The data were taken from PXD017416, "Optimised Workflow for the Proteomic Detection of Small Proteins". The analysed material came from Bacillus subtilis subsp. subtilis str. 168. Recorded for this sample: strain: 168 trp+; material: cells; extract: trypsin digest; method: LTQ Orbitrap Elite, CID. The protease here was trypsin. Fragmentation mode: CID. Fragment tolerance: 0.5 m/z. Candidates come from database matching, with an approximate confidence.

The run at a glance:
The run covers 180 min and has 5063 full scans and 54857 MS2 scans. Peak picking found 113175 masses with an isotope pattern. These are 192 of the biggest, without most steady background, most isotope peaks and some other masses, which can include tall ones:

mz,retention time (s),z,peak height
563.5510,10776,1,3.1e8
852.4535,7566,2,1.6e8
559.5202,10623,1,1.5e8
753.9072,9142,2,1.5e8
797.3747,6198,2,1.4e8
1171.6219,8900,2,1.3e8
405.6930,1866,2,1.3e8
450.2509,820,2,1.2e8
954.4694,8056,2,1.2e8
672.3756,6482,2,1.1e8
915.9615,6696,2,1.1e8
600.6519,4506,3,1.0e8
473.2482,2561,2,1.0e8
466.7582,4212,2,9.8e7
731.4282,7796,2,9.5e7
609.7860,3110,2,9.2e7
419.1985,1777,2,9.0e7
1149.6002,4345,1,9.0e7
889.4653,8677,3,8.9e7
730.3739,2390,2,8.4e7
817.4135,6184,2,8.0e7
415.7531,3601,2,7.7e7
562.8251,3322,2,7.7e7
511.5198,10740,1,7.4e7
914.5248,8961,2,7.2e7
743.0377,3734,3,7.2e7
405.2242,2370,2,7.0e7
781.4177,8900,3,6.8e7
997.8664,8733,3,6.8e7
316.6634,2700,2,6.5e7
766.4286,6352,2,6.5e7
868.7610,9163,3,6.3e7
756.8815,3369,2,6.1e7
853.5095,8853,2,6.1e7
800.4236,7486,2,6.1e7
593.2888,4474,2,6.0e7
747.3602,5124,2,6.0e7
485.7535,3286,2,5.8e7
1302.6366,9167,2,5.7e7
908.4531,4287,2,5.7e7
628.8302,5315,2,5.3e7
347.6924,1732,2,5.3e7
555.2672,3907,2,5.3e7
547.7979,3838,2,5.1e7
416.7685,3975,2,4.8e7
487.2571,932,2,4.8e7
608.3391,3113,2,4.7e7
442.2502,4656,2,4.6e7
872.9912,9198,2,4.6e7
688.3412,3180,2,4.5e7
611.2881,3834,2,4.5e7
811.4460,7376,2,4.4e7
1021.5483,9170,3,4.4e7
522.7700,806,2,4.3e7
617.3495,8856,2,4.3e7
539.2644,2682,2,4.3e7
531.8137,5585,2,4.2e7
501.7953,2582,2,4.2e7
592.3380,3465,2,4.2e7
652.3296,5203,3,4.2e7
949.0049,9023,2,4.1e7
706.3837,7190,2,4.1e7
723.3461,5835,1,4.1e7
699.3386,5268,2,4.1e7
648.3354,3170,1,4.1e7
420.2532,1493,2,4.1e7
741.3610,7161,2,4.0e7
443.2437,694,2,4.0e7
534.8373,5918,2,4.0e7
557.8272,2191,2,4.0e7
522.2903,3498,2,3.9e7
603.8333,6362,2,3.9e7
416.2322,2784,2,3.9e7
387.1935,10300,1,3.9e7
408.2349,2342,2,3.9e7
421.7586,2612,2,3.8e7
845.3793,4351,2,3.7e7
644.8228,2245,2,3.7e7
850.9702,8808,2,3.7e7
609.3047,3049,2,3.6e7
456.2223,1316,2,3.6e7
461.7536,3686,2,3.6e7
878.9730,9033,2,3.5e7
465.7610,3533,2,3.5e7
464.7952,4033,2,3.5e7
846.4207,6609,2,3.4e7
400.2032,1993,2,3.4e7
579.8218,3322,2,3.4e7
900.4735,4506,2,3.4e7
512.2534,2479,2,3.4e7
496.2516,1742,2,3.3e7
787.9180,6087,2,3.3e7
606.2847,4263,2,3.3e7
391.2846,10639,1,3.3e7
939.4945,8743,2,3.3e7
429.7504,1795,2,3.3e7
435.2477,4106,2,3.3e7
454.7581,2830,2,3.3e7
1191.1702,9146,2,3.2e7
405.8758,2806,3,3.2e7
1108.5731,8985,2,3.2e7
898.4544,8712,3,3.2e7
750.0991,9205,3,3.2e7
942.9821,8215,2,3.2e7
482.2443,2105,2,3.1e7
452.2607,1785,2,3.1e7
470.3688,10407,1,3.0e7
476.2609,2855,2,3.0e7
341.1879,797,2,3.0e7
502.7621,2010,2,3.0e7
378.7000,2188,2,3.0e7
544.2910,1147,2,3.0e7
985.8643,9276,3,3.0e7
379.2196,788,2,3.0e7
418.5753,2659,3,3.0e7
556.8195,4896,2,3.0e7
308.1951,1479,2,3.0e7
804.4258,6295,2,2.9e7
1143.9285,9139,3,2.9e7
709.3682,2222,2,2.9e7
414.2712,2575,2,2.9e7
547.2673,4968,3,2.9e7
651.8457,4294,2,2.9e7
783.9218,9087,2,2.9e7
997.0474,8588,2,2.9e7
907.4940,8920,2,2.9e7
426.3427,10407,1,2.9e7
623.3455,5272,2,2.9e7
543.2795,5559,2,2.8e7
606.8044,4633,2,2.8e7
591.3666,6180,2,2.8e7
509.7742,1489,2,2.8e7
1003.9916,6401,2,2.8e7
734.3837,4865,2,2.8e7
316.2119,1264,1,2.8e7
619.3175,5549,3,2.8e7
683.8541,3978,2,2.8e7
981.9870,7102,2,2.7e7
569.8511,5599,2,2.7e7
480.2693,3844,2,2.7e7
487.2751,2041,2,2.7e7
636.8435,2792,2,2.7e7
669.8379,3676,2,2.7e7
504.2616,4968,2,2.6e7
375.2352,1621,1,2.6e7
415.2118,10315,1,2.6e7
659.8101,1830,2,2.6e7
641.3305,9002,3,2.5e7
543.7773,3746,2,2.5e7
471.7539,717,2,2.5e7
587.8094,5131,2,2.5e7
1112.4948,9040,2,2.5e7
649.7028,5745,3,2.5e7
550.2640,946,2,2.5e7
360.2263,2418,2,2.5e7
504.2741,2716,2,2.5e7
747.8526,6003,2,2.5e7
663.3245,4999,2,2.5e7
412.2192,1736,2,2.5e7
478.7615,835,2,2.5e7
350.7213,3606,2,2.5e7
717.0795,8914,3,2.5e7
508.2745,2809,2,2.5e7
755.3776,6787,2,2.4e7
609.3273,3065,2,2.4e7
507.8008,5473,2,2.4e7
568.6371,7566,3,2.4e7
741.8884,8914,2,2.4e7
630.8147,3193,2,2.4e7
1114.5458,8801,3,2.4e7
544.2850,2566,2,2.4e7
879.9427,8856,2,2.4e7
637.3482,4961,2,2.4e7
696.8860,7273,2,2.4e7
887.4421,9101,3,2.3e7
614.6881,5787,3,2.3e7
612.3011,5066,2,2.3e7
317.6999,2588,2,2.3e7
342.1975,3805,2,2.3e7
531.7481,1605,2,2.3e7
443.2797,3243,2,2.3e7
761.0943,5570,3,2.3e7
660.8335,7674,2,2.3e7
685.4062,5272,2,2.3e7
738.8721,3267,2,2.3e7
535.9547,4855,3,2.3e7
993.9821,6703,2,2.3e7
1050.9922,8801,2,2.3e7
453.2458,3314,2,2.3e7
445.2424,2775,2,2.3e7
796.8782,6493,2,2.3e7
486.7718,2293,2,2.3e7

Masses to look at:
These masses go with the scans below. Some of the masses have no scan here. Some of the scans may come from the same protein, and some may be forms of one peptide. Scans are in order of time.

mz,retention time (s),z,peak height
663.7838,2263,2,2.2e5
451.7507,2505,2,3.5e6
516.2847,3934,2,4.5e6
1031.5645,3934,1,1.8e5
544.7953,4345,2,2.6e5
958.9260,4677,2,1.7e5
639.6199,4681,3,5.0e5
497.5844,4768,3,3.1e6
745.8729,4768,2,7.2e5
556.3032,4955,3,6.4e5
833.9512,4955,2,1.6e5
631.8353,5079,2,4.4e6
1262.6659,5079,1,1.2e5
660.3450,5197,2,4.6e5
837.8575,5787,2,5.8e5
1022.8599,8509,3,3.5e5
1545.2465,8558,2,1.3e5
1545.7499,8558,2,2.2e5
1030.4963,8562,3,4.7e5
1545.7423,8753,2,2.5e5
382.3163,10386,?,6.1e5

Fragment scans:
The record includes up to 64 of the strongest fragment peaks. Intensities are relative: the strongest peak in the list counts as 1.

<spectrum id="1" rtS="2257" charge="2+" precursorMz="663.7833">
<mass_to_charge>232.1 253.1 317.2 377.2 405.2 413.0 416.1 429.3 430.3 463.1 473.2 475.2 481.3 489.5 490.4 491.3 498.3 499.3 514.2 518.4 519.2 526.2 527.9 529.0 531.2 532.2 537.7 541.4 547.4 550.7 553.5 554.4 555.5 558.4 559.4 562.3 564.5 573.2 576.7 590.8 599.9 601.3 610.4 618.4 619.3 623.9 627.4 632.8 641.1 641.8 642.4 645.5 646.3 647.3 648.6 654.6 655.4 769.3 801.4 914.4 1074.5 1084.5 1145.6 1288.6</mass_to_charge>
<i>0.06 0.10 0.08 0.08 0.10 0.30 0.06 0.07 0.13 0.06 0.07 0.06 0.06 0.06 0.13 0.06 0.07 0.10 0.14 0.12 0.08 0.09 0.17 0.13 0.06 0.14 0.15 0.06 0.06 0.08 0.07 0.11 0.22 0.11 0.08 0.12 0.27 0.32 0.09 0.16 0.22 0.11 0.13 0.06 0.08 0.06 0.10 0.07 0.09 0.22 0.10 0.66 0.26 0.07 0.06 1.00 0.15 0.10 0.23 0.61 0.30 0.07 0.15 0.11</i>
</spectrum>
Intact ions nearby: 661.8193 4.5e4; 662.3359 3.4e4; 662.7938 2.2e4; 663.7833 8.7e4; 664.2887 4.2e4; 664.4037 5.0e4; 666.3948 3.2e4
Sequences that fit:
#1 NKADENEIC(+57.02)AY	very strong, 99%
Matched peaks:
m/z 253.1: y2
m/z 413.0: y3
m/z 429.3: b4
m/z 526.2: y4
m/z 541.4: b5-NH3
m/z 558.4: b5
m/z 573.2: b10 2+
m/z 654.6: prec-H2O 2+
m/z 769.3: y6
m/z 801.4: b7
m/z 914.4: b8
m/z 1074.5: b9
m/z 1084.5: y9
m/z 1145.6: b10

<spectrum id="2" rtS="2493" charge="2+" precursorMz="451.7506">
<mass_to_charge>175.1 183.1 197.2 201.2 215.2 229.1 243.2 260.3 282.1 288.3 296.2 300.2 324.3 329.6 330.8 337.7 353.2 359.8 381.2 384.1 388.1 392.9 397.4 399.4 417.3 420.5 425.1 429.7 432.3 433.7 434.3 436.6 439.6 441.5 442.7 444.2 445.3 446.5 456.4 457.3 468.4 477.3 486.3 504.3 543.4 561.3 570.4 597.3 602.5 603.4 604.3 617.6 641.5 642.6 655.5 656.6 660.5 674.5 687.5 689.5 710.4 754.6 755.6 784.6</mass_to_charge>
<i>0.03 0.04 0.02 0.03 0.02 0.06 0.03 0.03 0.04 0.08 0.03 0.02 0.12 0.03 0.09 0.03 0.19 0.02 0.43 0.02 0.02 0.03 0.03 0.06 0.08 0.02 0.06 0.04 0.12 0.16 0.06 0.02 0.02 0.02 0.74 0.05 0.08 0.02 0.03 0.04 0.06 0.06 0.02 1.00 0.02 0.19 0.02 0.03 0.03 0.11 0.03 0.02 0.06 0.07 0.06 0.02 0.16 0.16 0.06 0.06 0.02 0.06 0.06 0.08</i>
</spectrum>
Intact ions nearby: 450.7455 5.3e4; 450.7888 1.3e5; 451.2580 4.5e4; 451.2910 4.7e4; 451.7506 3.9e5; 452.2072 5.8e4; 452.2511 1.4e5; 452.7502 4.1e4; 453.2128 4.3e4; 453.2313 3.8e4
Sequences that fit:
#1 EVAVSELR	very strong, 99%
Matched peaks:
m/z 175.1: y1
m/z 201.2: a2
m/z 229.1: b2
m/z 282.1: b3-H2O
m/z 288.3: y2
m/z 300.2: b3
m/z 381.2: b4-H2O
m/z 417.3: y3
m/z 442.7: prec-H2O 2+
m/z 468.4: b5-H2O
m/z 504.3: y4
m/z 597.3: b6-H2O
m/z 603.4: y5
m/z 604.3: y5 iso1
m/z 674.5: y6
m/z 710.4: b7-H2O

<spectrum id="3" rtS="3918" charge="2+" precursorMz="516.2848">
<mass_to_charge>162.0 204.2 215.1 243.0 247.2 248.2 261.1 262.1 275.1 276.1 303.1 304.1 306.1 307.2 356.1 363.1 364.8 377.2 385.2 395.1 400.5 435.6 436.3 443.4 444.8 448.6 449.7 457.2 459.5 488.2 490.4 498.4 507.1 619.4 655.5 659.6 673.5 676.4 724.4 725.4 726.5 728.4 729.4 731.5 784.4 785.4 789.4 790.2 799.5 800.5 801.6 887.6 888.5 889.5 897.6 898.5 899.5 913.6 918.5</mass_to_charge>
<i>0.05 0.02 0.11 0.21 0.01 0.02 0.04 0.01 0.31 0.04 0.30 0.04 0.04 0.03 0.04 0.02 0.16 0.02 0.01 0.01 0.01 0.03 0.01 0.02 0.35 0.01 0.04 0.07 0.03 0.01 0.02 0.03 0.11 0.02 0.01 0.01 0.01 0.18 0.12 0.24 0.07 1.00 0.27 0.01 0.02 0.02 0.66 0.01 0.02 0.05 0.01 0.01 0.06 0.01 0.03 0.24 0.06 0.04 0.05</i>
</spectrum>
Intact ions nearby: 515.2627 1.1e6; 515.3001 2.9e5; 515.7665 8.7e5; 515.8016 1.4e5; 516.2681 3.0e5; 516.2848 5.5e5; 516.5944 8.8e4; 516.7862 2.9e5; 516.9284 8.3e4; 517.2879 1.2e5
Sequences that fit:
#1 IELGEIETK	very strong, 99%
Matched peaks:
m/z 215.1: a2
m/z 243.0: b2
m/z 248.2: y2
m/z 356.1: b3
m/z 377.2: y3
m/z 490.4: y4
m/z 507.1: prec-H2O 2+
m/z 676.4: y6
m/z 784.4: b7
m/z 789.4: y7
m/z 918.5: y8

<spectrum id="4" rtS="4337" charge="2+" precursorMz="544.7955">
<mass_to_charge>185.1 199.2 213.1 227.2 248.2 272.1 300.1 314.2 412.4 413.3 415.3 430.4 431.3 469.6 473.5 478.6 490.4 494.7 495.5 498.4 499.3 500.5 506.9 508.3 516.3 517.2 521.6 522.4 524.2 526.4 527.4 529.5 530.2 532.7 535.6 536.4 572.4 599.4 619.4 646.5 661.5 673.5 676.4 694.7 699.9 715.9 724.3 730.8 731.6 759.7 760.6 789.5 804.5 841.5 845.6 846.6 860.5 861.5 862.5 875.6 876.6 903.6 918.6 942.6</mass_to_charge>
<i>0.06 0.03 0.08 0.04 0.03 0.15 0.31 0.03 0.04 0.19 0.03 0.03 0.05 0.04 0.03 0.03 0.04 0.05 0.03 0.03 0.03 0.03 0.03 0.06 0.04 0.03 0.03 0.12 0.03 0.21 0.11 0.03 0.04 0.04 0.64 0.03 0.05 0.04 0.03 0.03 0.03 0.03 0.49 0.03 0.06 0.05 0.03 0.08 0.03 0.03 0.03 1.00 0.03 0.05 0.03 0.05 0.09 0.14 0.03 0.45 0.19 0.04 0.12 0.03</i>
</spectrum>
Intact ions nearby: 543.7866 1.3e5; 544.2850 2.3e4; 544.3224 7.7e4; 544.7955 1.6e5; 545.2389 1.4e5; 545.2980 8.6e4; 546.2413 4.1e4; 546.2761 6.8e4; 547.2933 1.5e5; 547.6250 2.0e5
Against scan 3, the neutral mass is about 57.02 Da heavier. Shared peaks include that scan's y2, y4, y6, y7 and y8. Moved by the same mass: scan 3's b2 to 300.1, b3 to 413.3, b7 to 841.5.
Sequences that fit:
#1 (+57.02)-IELGEIETK	strong, 85%
Matched peaks:
m/z 248.2: y2
m/z 272.1: a2
m/z 300.1: b2
m/z 413.3: b3
m/z 490.4: y4
m/z 535.6: prec-H2O 2+
m/z 599.4: b5
m/z 619.4: y5
m/z 676.4: y6
m/z 789.5: y7
m/z 841.5: b7
m/z 918.6: y8
m/z 942.6: b8

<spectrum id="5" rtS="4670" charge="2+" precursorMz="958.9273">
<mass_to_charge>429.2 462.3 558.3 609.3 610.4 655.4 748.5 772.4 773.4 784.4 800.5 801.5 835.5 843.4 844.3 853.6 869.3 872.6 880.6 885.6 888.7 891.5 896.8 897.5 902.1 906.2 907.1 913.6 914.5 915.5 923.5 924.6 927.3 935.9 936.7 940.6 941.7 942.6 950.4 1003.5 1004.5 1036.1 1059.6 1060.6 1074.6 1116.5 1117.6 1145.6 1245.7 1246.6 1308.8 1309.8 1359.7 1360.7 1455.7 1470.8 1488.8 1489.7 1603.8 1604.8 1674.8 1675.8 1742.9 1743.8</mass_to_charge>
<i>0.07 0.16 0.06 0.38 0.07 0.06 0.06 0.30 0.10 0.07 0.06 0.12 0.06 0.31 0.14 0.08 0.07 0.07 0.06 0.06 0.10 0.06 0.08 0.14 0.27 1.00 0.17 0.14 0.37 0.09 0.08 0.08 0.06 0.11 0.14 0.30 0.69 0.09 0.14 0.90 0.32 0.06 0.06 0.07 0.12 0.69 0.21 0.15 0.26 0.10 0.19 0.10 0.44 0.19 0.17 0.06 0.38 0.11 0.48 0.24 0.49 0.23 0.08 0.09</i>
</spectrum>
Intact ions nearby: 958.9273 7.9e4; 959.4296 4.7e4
Against scan 1, this peptide measures about 590.29 Da heavier. Recurring here: scan 1's b4, b5, b7, b8, b9 and b10. Moved by the same mass: scan 1's y2 to 843.4 (y7 here), y3 to 1003.5 (y8 here), y4 to 1116.5 (y9 here), y6 to 1359.7 (y11 here), y9 to 1674.8 (y14 here).
Sequences that fit:
#1 NKADENEIC(+57.02)AYFTADR	very strong, 99%
Matched peaks:
m/z 429.2: b4
m/z 462.3: y4
m/z 558.3: b5
m/z 609.3: y5
m/z 610.4: y5 iso1
m/z 655.4: b6-NH3
m/z 772.4: y6
m/z 784.4: b7-NH3
m/z 801.5: b7
m/z 843.4: y7
m/z 844.3: y7 iso1
m/z 897.5: b8-NH3
m/z 902.1: y15 2+
m/z 914.5: b8
m/z 915.5: b8 iso1
m/z 1003.5: y8
m/z 1004.5: y8 iso1
m/z 1074.6: b9
m/z 1116.5: y9
m/z 1117.6: y9 iso1
m/z 1145.6: b10
m/z 1245.7: y10
m/z 1246.6: y10 iso1
m/z 1308.8: b11
m/z 1309.8: b11 iso1
m/z 1359.7: y11
m/z 1360.7: y11 iso1
m/z 1455.7: b12
m/z 1470.8: y12-H2O
m/z 1488.8: y12
m/z 1489.7: y12 iso1
m/z 1603.8: y13
m/z 1604.8: y13 iso1
m/z 1674.8: y14
m/z 1675.8: y14 iso1
m/z 1742.9: b15
m/z 1743.8: b15 iso1

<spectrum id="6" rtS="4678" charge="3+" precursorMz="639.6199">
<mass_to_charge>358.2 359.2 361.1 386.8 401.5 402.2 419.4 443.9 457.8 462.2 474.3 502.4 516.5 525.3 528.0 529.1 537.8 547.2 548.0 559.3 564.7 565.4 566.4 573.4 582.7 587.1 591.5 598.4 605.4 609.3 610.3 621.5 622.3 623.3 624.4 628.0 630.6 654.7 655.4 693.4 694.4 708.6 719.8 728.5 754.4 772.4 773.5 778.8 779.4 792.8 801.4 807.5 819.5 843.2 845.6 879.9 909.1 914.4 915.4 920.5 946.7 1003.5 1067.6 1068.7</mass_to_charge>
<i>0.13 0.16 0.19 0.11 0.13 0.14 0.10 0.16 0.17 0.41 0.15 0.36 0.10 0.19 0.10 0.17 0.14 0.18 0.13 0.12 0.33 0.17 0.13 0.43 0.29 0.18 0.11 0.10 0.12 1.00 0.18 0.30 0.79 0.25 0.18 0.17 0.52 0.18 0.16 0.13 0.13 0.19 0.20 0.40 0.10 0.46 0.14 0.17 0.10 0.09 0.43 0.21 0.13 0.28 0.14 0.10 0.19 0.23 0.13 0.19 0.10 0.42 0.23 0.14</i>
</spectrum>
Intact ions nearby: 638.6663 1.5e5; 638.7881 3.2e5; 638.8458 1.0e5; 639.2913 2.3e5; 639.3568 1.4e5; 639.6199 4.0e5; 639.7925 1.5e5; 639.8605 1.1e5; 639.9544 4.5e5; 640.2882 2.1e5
The same neutral mass as scan 5, in a different charge state and at about the same time. Shared peaks include scan 5's b7, b8, y4, y5, y6 and y8.
Sequences that fit:
#1 NKADENEIC(+57.02)AYFTADR	very strong, 99%
Matched peaks:
m/z 361.1: y3
m/z 386.8: y6 2+
m/z 457.8: b8 2+
m/z 462.2: y4
m/z 502.4: y8 2+
m/z 537.8: b9 2+
m/z 573.4: b10 2+
m/z 609.3: y5
m/z 610.3: y5 iso1
m/z 654.7: b11 2+
m/z 728.5: b12 2+
m/z 772.4: y6
m/z 773.5: y6 iso1
m/z 778.8: b13 2+
m/z 801.4: b7
m/z 914.4: b8
m/z 915.4: b8 iso1
m/z 1003.5: y8

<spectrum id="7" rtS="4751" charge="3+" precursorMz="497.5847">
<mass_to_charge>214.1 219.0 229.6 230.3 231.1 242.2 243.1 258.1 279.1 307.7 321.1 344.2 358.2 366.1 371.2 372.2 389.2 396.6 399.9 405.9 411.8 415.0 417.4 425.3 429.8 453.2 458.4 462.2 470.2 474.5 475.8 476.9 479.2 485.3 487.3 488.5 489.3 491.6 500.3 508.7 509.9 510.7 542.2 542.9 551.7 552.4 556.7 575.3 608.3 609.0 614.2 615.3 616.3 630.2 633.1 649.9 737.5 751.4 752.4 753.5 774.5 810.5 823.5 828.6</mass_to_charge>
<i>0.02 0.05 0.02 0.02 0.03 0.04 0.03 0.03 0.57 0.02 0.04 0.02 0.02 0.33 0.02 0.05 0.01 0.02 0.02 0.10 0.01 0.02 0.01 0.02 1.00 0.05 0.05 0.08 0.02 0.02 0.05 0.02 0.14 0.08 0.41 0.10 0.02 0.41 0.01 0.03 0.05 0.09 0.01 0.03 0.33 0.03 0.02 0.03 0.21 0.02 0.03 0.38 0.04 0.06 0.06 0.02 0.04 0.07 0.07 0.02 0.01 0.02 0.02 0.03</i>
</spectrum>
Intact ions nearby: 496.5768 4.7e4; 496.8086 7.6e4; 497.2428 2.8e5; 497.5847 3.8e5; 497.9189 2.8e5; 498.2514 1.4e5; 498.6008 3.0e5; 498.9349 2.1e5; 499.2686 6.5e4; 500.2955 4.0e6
Sequences that fit:
#1 QFLEDPFRPGER	very strong, 99%
Matched peaks:
m/z 258.1: b2-H2O
m/z 366.1: b6 2+
m/z 371.2: b3-H2O
m/z 405.9: y10 3+
m/z 429.8: y7 2+
m/z 479.2: y8-NH3 2+
m/z 487.3: y8 2+
m/z 491.6: prec-H2O 3+
m/z 551.7: y9 2+
m/z 608.3: y10 2+
m/z 614.2: y5
m/z 615.3: b5-H2O

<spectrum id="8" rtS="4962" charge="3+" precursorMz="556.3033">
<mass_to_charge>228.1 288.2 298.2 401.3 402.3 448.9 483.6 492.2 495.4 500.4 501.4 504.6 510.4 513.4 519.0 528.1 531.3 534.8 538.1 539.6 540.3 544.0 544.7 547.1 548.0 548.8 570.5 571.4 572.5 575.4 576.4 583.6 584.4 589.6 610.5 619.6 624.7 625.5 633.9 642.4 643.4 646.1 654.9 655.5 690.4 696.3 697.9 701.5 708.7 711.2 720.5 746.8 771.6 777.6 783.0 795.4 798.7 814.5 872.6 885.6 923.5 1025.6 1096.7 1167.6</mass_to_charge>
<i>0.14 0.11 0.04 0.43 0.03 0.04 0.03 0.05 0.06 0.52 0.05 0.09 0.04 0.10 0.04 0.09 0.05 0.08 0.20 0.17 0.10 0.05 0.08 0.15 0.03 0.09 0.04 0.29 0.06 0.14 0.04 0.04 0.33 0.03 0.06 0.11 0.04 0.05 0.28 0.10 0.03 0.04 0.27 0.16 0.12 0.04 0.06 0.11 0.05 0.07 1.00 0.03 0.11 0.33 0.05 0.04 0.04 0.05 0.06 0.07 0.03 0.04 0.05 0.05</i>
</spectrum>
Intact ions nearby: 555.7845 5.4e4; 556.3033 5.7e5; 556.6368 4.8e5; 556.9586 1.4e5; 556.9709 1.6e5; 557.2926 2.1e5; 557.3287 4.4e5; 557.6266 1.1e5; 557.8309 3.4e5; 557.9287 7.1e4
Sequences that fit:
#1 LNMAEHVTEAAVIIR	very strong, 99%
Matched peaks:
m/z 228.1: b2
m/z 288.2: y2
m/z 401.3: y3
m/z 448.9: b8 2+
m/z 500.4: y4
m/z 501.4: y4 iso1
m/z 504.6: b9-H2O 2+
m/z 513.4: b9 2+
m/z 531.3: a5
m/z 548.8: b10 2+
m/z 571.4: y5
m/z 572.5: y5 iso1
m/z 575.4: b11-H2O 2+
m/z 584.4: b11 2+
m/z 619.6: y11 2+
m/z 633.9: b12 2+
m/z 642.4: y6
m/z 643.4: y6 iso1
m/z 654.9: y12 2+
m/z 690.4: b13 2+
m/z 696.3: b6
m/z 720.5: y13 2+
m/z 771.6: y7
m/z 777.6: y14 2+
m/z 795.4: b7
m/z 872.6: y8
m/z 1025.6: b9
m/z 1167.6: b11

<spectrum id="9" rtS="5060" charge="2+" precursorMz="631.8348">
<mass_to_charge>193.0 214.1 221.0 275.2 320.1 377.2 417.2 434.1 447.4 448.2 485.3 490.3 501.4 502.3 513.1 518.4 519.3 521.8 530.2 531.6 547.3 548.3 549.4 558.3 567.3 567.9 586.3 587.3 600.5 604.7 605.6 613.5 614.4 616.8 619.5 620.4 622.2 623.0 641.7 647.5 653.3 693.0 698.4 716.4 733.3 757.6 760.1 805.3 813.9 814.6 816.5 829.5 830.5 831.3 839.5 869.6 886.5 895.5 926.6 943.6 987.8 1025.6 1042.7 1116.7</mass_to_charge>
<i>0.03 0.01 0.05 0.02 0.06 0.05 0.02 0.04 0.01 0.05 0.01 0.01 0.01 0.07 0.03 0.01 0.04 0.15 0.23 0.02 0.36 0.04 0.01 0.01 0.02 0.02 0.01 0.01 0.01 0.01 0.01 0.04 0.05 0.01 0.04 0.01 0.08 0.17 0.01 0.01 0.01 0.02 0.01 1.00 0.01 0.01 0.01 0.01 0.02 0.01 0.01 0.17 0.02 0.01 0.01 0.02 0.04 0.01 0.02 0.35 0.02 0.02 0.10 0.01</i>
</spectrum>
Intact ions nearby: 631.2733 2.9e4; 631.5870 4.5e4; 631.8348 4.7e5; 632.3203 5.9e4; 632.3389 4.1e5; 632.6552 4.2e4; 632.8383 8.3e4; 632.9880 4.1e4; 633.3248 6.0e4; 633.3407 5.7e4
Sequences that fit:
#1 GYVNLPELTEK	very strong, 99%
Matched peaks:
m/z 193.0: a2
m/z 221.0: b2
m/z 320.1: b3
m/z 377.2: y3
m/z 434.1: b4
m/z 519.3: a5
m/z 521.8: y9 2+
m/z 530.2: b5-NH3
m/z 547.3: b5
m/z 548.3: b5 iso1
m/z 619.5: y5
m/z 620.4: y5 iso1
m/z 623.0: prec-H2O 2+
m/z 716.4: y6
m/z 829.5: y7
m/z 830.5: y7 iso1
m/z 886.5: b8
m/z 943.6: y8
m/z 987.8: b9
m/z 1042.7: y9

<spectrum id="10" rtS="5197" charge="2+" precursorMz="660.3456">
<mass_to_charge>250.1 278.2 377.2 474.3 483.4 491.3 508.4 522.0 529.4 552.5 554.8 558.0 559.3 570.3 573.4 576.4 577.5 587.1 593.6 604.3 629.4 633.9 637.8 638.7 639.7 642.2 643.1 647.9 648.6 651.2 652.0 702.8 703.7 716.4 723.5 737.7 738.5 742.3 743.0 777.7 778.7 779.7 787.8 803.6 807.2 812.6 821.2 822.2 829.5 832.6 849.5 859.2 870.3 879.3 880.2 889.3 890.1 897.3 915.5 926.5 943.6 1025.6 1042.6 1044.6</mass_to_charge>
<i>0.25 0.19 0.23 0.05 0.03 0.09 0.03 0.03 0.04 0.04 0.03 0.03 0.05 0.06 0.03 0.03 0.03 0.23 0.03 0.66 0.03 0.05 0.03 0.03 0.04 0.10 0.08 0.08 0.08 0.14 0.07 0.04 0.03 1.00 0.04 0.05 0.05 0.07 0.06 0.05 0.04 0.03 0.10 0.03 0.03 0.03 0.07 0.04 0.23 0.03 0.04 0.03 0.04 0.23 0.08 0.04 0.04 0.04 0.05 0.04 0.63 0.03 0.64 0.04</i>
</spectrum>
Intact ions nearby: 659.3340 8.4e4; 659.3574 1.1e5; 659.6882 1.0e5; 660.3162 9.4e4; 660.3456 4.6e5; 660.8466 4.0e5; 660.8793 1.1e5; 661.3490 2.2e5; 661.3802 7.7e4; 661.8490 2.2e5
Compared with scan 9, this peptide measures about 57.02 Da heavier. Recurring here: that scan's y6, y7, y8 and y9. Shifted by that mass: that scan's b2 to 278.2, b4 to 491.3, b5 to 604.3, b9 to 1044.6.
Sequences that fit:
#1 (+57.02)-GYVNLPELTEK	moderate, 65%
Matched peaks:
m/z 250.1: a2
m/z 278.2: b2
m/z 377.2: y3 or b3
m/z 474.3: b4-NH3
m/z 491.3: b4
m/z 604.3: b5
m/z 651.2: prec-H2O 2+
m/z 716.4: y6
m/z 829.5: y7
m/z 915.5: a8
m/z 943.6: y8
m/z 1025.6: y9-NH3
m/z 1042.6: y9
m/z 1044.6: b9

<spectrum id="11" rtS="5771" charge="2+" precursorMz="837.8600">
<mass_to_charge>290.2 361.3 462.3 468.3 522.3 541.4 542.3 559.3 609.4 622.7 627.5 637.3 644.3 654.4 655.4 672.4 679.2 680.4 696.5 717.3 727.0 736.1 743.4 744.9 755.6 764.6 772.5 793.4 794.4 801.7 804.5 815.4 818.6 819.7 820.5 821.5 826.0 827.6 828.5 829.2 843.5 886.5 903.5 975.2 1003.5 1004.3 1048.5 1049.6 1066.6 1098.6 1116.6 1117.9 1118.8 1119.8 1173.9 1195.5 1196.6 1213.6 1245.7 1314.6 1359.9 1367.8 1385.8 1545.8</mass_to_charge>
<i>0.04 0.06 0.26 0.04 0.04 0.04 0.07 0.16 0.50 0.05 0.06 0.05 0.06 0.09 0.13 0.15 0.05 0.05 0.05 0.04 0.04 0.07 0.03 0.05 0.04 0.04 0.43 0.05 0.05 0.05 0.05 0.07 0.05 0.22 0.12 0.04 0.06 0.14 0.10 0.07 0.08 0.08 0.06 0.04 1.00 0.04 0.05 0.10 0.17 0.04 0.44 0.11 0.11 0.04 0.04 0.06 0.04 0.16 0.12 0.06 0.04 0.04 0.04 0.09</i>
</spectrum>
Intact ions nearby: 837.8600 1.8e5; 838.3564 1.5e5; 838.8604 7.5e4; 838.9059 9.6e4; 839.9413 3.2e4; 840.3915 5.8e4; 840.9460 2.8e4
Against scan 6, this peptide measures about 242.13 Da lighter. Shared peaks include scan 6's y3, y4, y5, y6 and y8. Moved by the same mass: scan 6's b7 to 559.3 (b5 here), b8 to 672.4 (b6 here).
Sequences that fit:
#1 ADENEIC(+57.02)AYFTADR	very strong, 99%
Matched peaks:
m/z 290.2: y2
m/z 361.3: y3
m/z 462.3: y4
m/z 541.4: b5-H2O
m/z 542.3: b5-NH3
m/z 559.3: b5
m/z 609.4: y5
m/z 644.3: a6
m/z 654.4: b6-H2O
m/z 655.4: b6-NH3
m/z 672.4: b6
m/z 680.4: y11 2+
m/z 744.9: y12 2+
m/z 772.5: y6
m/z 815.4: b7-NH3
m/z 829.2: prec-H2O 2+
m/z 843.5: y7
m/z 886.5: b8-NH3
m/z 903.5: b8
m/z 1003.5: y8
m/z 1048.5: b9-H2O
m/z 1049.6: b9-NH3
m/z 1066.6: b9
m/z 1098.6: y9-H2O
m/z 1116.6: y9
m/z 1195.5: b10-H2O
m/z 1213.6: b10
m/z 1245.7: y10
m/z 1314.6: b11
m/z 1367.8: b12-H2O

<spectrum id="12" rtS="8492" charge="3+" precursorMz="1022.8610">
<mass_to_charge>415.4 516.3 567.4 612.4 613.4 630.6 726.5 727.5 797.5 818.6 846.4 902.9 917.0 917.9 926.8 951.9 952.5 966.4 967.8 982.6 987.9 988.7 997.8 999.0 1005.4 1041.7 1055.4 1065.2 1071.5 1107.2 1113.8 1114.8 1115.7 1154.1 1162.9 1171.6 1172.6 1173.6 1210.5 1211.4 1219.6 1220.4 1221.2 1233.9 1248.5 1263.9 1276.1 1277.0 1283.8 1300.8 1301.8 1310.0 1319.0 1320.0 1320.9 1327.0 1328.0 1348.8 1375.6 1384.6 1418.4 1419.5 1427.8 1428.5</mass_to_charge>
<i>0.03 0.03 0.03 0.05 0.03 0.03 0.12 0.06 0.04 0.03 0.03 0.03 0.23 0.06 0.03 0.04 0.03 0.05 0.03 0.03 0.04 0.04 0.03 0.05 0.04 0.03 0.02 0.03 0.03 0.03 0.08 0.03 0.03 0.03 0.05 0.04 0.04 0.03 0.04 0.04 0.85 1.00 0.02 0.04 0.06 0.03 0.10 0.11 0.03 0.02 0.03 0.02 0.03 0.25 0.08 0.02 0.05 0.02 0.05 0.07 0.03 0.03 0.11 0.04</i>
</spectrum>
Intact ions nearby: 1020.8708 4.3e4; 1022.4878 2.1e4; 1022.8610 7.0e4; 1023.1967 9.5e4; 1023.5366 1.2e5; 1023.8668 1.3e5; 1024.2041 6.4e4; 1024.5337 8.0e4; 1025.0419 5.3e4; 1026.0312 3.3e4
Sequences that fit:
#1 TLSQSLPDYMVPAHLIQMDSLPLTPNGK	very strong, 99%
Matched peaks:
m/z 415.4: y4
m/z 516.3: y5
m/z 630.6: b6
m/z 726.5: y7
m/z 1005.4: b9
m/z 1041.7: y10
m/z 1172.6: y11
m/z 1173.6: y11 iso1
m/z 1219.6: y22 2+ or b22 2+
m/z 1276.1: y23 2+ or b23 2+
m/z 1300.8: y12

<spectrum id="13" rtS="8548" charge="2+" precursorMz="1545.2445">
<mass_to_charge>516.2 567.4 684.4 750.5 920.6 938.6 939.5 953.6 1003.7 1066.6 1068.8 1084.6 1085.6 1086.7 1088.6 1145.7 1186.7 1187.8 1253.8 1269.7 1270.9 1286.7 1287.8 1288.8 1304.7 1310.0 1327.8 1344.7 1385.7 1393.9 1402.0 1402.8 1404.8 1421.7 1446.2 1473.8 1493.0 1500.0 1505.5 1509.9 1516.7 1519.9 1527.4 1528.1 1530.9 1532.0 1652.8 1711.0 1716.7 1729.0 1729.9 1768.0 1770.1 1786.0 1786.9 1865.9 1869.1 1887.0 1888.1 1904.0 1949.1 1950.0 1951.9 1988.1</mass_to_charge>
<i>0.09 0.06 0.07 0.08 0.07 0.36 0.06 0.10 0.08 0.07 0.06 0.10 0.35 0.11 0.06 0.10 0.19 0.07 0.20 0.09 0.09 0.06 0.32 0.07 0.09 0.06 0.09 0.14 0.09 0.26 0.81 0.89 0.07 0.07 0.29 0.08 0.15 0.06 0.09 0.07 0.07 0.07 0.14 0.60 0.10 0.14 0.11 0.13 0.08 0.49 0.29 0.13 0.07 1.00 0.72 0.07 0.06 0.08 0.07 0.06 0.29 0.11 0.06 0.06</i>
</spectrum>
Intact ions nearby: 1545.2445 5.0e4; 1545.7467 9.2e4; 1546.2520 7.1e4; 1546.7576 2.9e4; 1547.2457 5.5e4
Sequences that fit:
#1 QASPSLSLWNGYGPTENTTFSTSFLIDR	very strong, 99%
Matched peaks:
m/z 567.4: b6-NH3
m/z 750.5: y6
m/z 920.6: y8-H2O
m/z 938.6: y8
m/z 939.5: y8 iso1
m/z 953.6: b9-NH3
m/z 1003.7: y18 2+
m/z 1066.6: b10-H2O
m/z 1068.8: y9-NH3
m/z 1084.6: b10
m/z 1085.6: y9
m/z 1086.7: y9 iso1
m/z 1186.7: y10
m/z 1187.8: y10 iso1
m/z 1253.8: y22 2+
m/z 1269.7: y11-H2O
m/z 1286.7: b12-H2O
m/z 1287.8: y11
m/z 1288.8: y11 iso1
m/z 1304.7: b12
m/z 1344.7: b13-NH3
m/z 1402.0: y12
m/z 1530.9: y13
m/z 1711.0: y15-H2O
m/z 1729.0: y15
m/z 1729.9: y15 iso1
m/z 1768.0: y16-H2O
m/z 1786.0: y16
m/z 1786.9: y16 iso1
m/z 1887.0: b18-NH3
m/z 1888.1: b18-NH3 iso1
m/z 1904.0: b18
m/z 1949.1: y17
m/z 1950.0: y17 iso1

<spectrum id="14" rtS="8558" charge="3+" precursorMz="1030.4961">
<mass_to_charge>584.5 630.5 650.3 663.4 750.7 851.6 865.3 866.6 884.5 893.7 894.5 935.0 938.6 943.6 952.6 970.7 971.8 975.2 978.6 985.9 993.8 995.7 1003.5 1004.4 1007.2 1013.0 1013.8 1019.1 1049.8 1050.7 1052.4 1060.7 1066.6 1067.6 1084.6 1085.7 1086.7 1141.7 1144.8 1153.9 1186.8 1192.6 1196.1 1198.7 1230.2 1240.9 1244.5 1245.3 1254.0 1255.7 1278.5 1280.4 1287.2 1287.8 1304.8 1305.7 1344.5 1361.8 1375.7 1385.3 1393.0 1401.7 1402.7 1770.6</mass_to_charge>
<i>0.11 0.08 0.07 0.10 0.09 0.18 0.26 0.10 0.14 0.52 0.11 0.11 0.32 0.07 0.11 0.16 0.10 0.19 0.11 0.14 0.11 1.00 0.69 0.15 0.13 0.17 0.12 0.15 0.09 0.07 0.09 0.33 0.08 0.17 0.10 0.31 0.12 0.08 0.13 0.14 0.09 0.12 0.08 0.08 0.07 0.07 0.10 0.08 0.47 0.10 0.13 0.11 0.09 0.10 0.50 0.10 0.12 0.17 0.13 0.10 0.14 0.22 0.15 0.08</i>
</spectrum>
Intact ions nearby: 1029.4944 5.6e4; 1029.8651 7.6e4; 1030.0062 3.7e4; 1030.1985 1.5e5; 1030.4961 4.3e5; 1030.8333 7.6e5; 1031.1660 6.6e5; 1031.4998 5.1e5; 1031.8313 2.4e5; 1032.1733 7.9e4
The same neutral mass as scan 13, at another charge and at about the same time. The peaks in common include that scan's b10, b12, y8, y9, y10, y12 and y22 2+.
Sequences that fit:
#1 QASPSLSLWNGYGPTENTTFSTSFLIDR	very strong, 98%
Matched peaks:
m/z 584.5: b6
m/z 663.4: y5
m/z 851.6: y7
m/z 865.3: y15 2+
m/z 893.7: y16 2+
m/z 938.6: y8
m/z 943.6: b18-H2O 2+
m/z 952.6: b9-H2O or b18 2+
m/z 970.7: b9
m/z 971.8: b9 iso1
m/z 975.2: y17 2+
m/z 1060.7: y19 2+
m/z 1066.6: b10-H2O
m/z 1084.6: b10
m/z 1085.7: y9
m/z 1086.7: y9 iso1
m/z 1141.7: b11
m/z 1144.8: y20-H2O 2+
m/z 1153.9: y20 2+
m/z 1186.8: y10
m/z 1254.0: y22 2+
m/z 1287.8: y11 or b24 2+
m/z 1304.8: b12
m/z 1305.7: b12 iso1
m/z 1344.5: b25 2+
m/z 1361.8: b13
m/z 1401.7: y12
m/z 1402.7: y12 iso1

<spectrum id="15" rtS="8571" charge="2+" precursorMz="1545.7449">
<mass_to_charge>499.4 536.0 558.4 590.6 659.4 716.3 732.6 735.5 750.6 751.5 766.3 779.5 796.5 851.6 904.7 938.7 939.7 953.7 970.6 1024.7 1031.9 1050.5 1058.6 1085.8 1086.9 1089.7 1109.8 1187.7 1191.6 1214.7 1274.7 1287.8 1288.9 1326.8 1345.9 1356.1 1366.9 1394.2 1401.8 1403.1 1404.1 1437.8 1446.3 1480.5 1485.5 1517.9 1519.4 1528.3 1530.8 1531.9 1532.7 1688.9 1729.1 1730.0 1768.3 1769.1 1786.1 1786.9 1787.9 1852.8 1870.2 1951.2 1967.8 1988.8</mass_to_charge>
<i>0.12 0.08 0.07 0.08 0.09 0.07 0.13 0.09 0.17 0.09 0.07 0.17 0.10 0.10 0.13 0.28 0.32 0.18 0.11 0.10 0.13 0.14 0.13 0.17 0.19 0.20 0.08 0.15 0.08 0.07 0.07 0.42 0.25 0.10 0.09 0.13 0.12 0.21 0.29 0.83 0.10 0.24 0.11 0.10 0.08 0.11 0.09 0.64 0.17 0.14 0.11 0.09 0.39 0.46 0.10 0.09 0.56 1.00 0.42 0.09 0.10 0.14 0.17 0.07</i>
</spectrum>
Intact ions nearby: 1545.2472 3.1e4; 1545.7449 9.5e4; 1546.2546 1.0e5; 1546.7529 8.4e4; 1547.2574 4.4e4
Against scan 13, this peptide measures about 1.00 Da heavier. Shared peaks include that scan's y6, y8, y11, y12, y13, y15 and y16.
Sequences that fit:
#1 QASPSLSLWN(+0.98)GYGPTENTTFSTSFLIDR	moderate, 75%
#2 QASPSLSLWNGYGPTENTTFSTSFLIDR as its M+1 isotope	very weak, 10%
Matched peaks under the best match:
m/z 499.4: y4-NH3
m/z 732.6: y6-H2O
m/z 750.6: y6
m/z 751.5: y6 iso1
m/z 851.6: y7
m/z 938.7: y8
m/z 953.7: b9-NH3
m/z 970.6: b9
m/z 1085.8: y9 or b10
m/z 1287.8: y11
m/z 1288.9: y11 iso1
m/z 1345.9: b13-NH3
m/z 1401.8: y12
m/z 1403.1: y25 2+
m/z 1446.3: y26 2+
m/z 1530.8: y13
m/z 1531.9: y13 iso1
m/z 1729.1: y15
m/z 1730.0: y15 iso1
m/z 1786.1: y16
m/z 1786.9: b17-NH3
m/z 1787.9: b17-NH3 iso1

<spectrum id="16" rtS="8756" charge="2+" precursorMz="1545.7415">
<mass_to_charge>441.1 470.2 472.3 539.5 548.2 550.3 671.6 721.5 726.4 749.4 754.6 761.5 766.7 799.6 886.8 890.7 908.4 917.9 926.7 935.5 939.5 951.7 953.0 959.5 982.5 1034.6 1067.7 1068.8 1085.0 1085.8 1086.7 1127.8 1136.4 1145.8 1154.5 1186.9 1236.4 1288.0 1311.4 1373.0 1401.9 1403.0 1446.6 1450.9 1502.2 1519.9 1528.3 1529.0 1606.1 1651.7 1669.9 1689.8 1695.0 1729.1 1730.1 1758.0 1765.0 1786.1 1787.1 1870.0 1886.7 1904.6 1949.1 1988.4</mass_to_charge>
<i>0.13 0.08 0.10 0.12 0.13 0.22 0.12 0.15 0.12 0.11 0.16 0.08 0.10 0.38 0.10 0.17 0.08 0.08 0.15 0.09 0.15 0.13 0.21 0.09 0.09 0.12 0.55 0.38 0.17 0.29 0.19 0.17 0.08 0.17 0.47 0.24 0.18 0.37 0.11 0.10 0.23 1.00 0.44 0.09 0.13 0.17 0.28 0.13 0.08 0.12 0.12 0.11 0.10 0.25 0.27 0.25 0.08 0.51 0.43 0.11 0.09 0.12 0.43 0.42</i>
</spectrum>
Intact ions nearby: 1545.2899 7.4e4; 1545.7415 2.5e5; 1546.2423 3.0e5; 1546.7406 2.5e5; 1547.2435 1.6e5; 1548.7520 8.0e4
Against scan 13, this peptide measures about 0.99 Da heavier. Recurring here: scan 13's y10, y11, y12, y15, y16 and y17.
Sequences that fit:
#1 QASPSLSLWN(+0.98)GYGPTENTTFSTSFLIDR	weak, 55%
Matched peaks:
m/z 671.6: b7
m/z 766.7: b8-H2O
m/z 1067.7: b10-H2O
m/z 1068.8: b10-H2O iso1
m/z 1085.8: y9 or b10
m/z 1186.9: y10
m/z 1288.0: y11
m/z 1401.9: y12
m/z 1403.0: y25 2+
m/z 1446.6: y26 2+
m/z 1689.8: b16
m/z 1729.1: y15
m/z 1730.1: y15 iso1
m/z 1786.1: y16
m/z 1787.1: y16 iso1
m/z 1949.1: y17

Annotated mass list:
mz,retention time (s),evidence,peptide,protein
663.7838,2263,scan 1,NKADENEIC(+57.02)AY,srfAB
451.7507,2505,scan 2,EVAVSELR,srfAB
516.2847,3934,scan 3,IELGEIETK,srfAB
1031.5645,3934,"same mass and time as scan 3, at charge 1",IELGEIETK,srfAB
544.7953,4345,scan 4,(+57.02)-IELGEIETK,srfAB
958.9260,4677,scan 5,NKADENEIC(+57.02)AYFTADR,srfAB
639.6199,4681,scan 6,NKADENEIC(+57.02)AYFTADR,srfAB
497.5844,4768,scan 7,QFLEDPFRPGER,srfAB
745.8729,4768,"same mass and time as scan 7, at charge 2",QFLEDPFRPGER,srfAB
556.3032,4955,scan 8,LNMAEHVTEAAVIIR,srfAB
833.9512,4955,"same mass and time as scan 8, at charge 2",LNMAEHVTEAAVIIR,srfAB
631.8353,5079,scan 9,GYVNLPELTEK,srfAB
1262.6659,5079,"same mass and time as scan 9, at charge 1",GYVNLPELTEK,srfAB
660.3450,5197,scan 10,(+57.02)-GYVNLPELTEK (uncertain),"srfAB, if the peptide is right"
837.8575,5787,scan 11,ADENEIC(+57.02)AYFTADR,srfAB
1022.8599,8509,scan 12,TLSQSLPDYMVPAHLIQMDSLPLTPNGK,srfAB
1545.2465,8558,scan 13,QASPSLSLWNGYGPTENTTFSTSFLIDR,srfAB
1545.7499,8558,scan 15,QASPSLSLWN(+0.98)GYGPTENTTFSTSFLIDR (uncertain),srfAB
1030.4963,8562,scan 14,QASPSLSLWNGYGPTENTTFSTSFLIDR,srfAB
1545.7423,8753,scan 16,QASPSLSLWN(+0.98)GYGPTENTTFSTSFLIDR (uncertain),"srfAB, if the peptide is right"
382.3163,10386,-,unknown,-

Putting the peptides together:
- Scans 1, 2, 3, 4, 5, 6, 7, 8, 9, 11, 12, 13, 14 and 15: 10 peptides of Surfactin synthase subunit 2 (srfAB, Q04747). These scans cover residues 741-768, 813-835, 868-891, 893-916 and 918-945 of its 3583 residues. Scans 10 and 16 may belong here too.